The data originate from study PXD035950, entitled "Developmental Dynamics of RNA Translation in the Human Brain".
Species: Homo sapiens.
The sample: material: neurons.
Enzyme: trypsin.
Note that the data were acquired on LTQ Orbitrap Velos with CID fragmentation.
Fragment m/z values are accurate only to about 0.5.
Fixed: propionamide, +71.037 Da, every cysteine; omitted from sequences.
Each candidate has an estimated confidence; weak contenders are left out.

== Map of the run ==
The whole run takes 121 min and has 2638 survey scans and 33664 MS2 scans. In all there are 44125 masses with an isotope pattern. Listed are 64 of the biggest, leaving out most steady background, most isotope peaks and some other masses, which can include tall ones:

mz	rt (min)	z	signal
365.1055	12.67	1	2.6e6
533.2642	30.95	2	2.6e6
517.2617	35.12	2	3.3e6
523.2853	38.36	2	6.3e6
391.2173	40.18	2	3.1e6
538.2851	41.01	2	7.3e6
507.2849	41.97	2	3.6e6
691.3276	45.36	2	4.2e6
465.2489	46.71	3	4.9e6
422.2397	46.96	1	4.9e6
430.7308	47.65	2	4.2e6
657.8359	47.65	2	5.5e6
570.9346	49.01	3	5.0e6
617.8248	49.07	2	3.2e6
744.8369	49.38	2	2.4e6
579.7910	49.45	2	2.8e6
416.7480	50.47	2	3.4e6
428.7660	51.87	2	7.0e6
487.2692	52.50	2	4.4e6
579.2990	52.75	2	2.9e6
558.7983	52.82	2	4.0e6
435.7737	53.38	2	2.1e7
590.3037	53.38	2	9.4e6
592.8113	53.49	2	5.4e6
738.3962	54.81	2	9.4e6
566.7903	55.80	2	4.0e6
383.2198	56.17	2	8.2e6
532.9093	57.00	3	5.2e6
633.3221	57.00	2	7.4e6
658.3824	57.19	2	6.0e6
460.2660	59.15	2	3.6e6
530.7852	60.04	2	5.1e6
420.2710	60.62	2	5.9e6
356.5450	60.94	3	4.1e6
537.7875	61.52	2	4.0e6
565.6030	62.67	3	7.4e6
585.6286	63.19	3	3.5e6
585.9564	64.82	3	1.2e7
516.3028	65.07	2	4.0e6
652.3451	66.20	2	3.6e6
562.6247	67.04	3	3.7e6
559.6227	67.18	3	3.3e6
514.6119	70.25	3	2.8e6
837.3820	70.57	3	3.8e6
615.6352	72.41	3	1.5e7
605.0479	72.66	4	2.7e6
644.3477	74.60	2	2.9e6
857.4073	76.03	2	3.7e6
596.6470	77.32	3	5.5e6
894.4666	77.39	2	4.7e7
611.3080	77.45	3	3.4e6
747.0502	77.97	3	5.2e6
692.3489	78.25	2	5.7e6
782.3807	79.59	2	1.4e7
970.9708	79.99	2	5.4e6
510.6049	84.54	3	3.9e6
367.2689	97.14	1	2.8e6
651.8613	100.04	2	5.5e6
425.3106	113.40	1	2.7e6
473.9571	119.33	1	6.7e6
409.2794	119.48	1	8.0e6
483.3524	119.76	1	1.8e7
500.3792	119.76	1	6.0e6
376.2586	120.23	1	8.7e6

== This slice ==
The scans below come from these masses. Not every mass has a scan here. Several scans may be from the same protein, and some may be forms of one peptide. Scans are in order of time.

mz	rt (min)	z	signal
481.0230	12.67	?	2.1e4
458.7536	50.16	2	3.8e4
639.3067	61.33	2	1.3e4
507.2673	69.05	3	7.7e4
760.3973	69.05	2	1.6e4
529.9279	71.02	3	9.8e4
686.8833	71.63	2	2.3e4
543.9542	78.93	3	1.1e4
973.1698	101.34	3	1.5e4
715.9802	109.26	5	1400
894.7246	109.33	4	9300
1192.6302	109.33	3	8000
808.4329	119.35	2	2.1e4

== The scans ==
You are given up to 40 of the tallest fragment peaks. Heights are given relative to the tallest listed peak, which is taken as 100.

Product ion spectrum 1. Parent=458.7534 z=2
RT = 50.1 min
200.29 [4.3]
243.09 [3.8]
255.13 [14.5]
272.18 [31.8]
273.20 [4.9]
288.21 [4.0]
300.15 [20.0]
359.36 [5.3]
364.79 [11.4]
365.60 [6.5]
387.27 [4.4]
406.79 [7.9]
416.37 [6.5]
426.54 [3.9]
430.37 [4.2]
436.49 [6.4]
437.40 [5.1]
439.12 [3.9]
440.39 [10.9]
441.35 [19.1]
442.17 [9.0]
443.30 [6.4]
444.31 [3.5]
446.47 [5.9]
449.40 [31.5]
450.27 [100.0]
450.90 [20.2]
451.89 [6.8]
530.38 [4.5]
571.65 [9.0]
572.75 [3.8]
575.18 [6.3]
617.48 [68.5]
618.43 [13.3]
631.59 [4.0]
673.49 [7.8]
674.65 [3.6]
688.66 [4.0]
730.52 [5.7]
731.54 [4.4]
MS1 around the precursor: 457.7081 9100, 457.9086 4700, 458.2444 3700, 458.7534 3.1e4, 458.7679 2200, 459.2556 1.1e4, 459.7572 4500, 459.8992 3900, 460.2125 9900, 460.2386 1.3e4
Assigned peaks:
mz,ion
288.21,y2 +LR
416.37,y3 +Q
530.38,y4 +N
617.48,y5 +S
730.52,y6 +L
300.15,b2 +WL
387.27,b3 +S
272.18,a2
359.36,a3
449.40,precursor-H2O 2+
618.43,y5 iso1
Assignment: WLSNQLR (very high, 98%)

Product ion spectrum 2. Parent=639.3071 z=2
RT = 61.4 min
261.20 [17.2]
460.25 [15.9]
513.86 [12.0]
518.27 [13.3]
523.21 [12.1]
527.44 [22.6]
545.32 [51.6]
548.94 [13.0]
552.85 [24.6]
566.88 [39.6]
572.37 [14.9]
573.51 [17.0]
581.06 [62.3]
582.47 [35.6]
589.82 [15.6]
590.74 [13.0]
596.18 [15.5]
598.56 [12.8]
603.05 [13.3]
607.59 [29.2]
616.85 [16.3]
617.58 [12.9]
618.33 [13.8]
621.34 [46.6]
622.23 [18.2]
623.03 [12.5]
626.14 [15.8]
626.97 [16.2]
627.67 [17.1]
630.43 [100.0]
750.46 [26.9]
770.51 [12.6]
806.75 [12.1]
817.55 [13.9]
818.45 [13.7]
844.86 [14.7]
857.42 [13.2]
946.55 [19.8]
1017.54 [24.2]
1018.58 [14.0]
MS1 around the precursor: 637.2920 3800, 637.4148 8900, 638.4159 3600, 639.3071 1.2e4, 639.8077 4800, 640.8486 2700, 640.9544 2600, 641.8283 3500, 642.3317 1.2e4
Assigned peaks:
mz,ion
460.25,y4
573.51,y5 +L
817.55,y7 +DE
946.55,y8 +E
1017.54,y9 +A
261.20,b2 +M(+15.99)L
545.32,b9 2+
581.06,b10 2+ +A
630.43,precursor-H2O 2+
1018.58,y9 iso1
Assignment: M(+15.99)LAEDELRDAV (very high, 99%)

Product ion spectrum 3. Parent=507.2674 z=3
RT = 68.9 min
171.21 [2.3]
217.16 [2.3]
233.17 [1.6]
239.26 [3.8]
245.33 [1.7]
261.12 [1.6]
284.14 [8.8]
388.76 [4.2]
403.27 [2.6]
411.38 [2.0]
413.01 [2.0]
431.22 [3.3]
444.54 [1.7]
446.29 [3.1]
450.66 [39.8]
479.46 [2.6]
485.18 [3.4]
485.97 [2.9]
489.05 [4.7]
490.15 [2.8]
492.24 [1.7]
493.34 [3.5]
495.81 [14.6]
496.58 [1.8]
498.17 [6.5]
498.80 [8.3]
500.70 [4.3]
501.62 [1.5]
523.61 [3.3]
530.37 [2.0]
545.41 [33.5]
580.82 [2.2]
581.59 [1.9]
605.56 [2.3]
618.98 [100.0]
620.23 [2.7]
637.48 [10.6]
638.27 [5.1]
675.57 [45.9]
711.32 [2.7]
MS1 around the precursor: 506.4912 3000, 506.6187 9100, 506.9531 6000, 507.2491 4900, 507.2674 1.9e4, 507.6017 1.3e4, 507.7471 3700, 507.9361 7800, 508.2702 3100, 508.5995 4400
Assigned peaks:
mz,ion
388.76,y6 2+
446.29,y7 2+ +D
495.81,y8 2+ +V
545.41,y9 2+ +V
618.98,y10 2+ +F
675.57,y11 2+ +I
450.66,y11 3+
171.21,b2 +GL
284.14,b3 +I
431.22,b4 +F
Assignment: GLIFVVDSNDRER (very high, 99%)

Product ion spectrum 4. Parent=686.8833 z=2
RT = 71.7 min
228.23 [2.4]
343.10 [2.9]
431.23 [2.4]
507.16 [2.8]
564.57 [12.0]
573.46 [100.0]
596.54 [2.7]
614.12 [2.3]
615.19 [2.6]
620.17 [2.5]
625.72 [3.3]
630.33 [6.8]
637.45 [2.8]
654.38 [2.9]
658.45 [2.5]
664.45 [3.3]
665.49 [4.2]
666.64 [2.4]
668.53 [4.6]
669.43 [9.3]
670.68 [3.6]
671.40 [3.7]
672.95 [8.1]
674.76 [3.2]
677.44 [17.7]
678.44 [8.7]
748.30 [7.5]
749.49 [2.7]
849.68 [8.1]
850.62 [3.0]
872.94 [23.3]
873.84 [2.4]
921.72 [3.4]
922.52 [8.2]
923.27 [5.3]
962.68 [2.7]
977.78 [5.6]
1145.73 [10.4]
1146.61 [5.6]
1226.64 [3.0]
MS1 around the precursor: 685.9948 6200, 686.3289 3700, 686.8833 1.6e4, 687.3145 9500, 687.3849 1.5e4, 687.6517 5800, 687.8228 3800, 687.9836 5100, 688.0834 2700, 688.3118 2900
Assigned peaks:
mz,ion
677.44,y6
849.68,y8 +TA
977.78,y9 +Q
1145.73,y11 +PA
573.46,y11 2+
630.33,y12 2+ +N
228.23,b2 +IN
1226.64,b12
564.57,y11-H2O 2+
507.16,b5-NH3
668.53,a7
678.44,y6 iso1
1146.61,y11 iso1
Assignment: INPAQTAGNVFLK (very high, 99%)

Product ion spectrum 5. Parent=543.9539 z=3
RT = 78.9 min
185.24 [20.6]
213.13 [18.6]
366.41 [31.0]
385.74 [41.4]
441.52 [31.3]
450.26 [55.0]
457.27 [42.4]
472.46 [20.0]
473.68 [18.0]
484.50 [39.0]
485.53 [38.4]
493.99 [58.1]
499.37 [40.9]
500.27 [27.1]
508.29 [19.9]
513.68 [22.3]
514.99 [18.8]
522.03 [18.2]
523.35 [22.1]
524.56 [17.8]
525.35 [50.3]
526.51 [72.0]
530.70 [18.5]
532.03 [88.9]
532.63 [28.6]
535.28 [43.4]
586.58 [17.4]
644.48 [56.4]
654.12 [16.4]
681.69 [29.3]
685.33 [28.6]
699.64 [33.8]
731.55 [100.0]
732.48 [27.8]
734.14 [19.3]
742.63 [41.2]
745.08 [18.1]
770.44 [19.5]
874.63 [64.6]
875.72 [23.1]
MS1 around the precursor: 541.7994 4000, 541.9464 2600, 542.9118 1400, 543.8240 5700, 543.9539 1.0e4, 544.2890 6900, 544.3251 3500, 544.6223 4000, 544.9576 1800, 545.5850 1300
Assigned peaks:
mz,ion
472.46,y4
644.48,y6 +GD
731.55,y7 +S
366.41,y7 2+
699.64,b6
770.44,b7 +A
385.74,b7 2+
450.26,b8 2+ +E
493.99,b9 2+ +S
742.63,b14 2+
514.99,y10-H2O 2+
441.52,b8-H2O 2+
513.68,b10-H2O 2+
681.69,y13-H2O 2+ or b6-H2O
732.48,y7 iso1
Assignment: LHFSVDAESGDLLVK (very high, 99%)

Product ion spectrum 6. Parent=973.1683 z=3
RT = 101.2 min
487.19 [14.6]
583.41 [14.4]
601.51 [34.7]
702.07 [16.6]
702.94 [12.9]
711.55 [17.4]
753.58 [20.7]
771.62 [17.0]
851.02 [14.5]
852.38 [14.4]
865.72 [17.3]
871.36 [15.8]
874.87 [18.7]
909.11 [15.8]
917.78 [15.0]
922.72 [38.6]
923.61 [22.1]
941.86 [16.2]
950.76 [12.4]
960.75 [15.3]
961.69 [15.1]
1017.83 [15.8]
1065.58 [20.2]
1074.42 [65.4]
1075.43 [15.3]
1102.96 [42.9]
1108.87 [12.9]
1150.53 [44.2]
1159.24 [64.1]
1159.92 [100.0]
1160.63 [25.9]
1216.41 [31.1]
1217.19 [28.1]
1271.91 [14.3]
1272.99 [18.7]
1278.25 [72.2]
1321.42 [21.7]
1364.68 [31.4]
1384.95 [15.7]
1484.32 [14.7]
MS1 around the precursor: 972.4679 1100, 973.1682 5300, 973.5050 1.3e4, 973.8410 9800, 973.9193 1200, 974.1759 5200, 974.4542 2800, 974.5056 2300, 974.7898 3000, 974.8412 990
Assigned peaks:
mz,ion
487.19,y5
601.51,y6 +N
771.62,y8 +GI
941.86,y10 +GI
1271.91,y13 +TND
1384.95,y14 +I
922.72,b8
874.87,b17 2+
1017.83,b20 2+ +NDG
1074.42,b21 2+ +I
1102.96,b22 2+ +G
1159.24,b23 2+ +I
1216.41,b24 2+ +N
1364.68,b27 2+ +PAQ
583.41,y6-H2O
753.58,y8-H2O
702.07,b14-H2O 2+
865.72,b17-H2O 2+
1150.53,b23-H2O 2+
923.61,b8 iso1
Assignment: FAAEEFKVPAATSAIITNDGIGINPAQTA (high, 90%)

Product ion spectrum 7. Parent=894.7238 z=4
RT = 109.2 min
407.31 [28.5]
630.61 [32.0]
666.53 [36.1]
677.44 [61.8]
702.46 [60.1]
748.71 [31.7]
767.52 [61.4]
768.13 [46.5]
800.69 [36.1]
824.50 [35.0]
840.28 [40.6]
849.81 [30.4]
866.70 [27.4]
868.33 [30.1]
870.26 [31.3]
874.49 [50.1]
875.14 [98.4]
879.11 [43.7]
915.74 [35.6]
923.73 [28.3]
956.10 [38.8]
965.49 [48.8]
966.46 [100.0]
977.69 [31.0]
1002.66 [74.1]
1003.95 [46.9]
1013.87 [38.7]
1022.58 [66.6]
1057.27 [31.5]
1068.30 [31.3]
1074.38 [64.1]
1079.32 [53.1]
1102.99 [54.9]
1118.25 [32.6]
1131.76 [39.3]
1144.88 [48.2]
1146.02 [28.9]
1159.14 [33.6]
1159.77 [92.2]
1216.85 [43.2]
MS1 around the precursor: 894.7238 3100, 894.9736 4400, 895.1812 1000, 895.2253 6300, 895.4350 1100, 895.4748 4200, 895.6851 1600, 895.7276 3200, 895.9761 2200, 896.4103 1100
Relative to scan 6, the neutral mass is about 658.38 Da heavier. Shared peaks include scan 6's b17 2+, b21 2+, b22 2+ and b23 2+.
Assigned peaks:
mz,ion
407.31,y3 +FLK
677.44,y6 +GNV
977.69,y9 +QTA
965.49,y19 2+
767.52,b15 2+
874.49,b17 2+ +IT
1074.38,b21 2+
1102.99,b22 2+ +G
1159.14,b23 2+ +I
Assignment: FAAEEFKVPAATSAIITNDGIGINPAQTAGNVFLK (high, 90%)

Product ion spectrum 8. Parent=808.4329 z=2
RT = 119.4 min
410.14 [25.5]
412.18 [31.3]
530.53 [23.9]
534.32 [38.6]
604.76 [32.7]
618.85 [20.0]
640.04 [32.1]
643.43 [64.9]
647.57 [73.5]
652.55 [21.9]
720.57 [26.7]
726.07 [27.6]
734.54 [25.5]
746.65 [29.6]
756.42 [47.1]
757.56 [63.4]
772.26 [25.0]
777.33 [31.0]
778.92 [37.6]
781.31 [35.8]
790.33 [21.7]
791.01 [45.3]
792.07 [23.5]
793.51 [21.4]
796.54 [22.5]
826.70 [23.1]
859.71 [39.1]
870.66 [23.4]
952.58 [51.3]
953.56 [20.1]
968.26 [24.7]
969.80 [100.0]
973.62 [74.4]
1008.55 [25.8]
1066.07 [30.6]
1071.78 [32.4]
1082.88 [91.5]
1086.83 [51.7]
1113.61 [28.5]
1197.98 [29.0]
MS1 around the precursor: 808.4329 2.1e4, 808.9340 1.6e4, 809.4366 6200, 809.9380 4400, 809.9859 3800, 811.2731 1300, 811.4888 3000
Assigned peaks:
mz,ion
534.32,y5
647.57,y6 +L
746.65,y7 +V
859.71,y8 +L
973.62,y9 +N
1086.83,y10 +L
530.53,b5
643.43,b6 +L
757.56,b7 +N
870.66,b8 +L
969.80,b9 +V
1082.88,b10 +L
1197.98,b11 +D
Assignment: GFDPLLNLVLDGTIE (very high, 99%)

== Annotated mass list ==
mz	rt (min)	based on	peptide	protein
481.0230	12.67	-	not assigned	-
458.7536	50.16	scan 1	WLSNQLR	ARF1
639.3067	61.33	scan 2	M(+15.99)LAEDELRDAV	ARF1 (or a close relative)
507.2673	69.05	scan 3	GLIFVVDSNDRER	ARF1 (or a close relative)
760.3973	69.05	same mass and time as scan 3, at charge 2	GLIFVVDSNDRER	ARF1 (or a close relative)
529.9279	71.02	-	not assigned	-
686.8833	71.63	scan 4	INPAQTAGNVFLK	UFM1
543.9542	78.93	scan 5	LHFSVDAESGDLLVK	PCDHGB6
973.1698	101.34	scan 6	FAAEEFKVPAATSAIITNDGIGINPAQTA	UFM1
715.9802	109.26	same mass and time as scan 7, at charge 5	FAAEEFKVPAATSAIITNDGIGINPAQTAGNVFLK	UFM1
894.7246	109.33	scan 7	FAAEEFKVPAATSAIITNDGIGINPAQTAGNVFLK	UFM1
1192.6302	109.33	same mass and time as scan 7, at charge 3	FAAEEFKVPAATSAIITNDGIGINPAQTAGNVFLK	UFM1
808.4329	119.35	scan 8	GFDPLLNLVLDGTIE	LSM7

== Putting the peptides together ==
- Scans 1, 2 and 3: 3 peptides of ADP-ribosylation factor 1 (ARF1, P84077). These scans cover residues 87-99, 110-120 and 172-178 of its 181 residues. 2 of the peptides could also come from a close relative.
- Scans 4, 6 and 7: 3 peptides of Ubiquitin-fold modifier 1 (UFM1, P61960). These scans cover residues 35-69 of its 85 residues.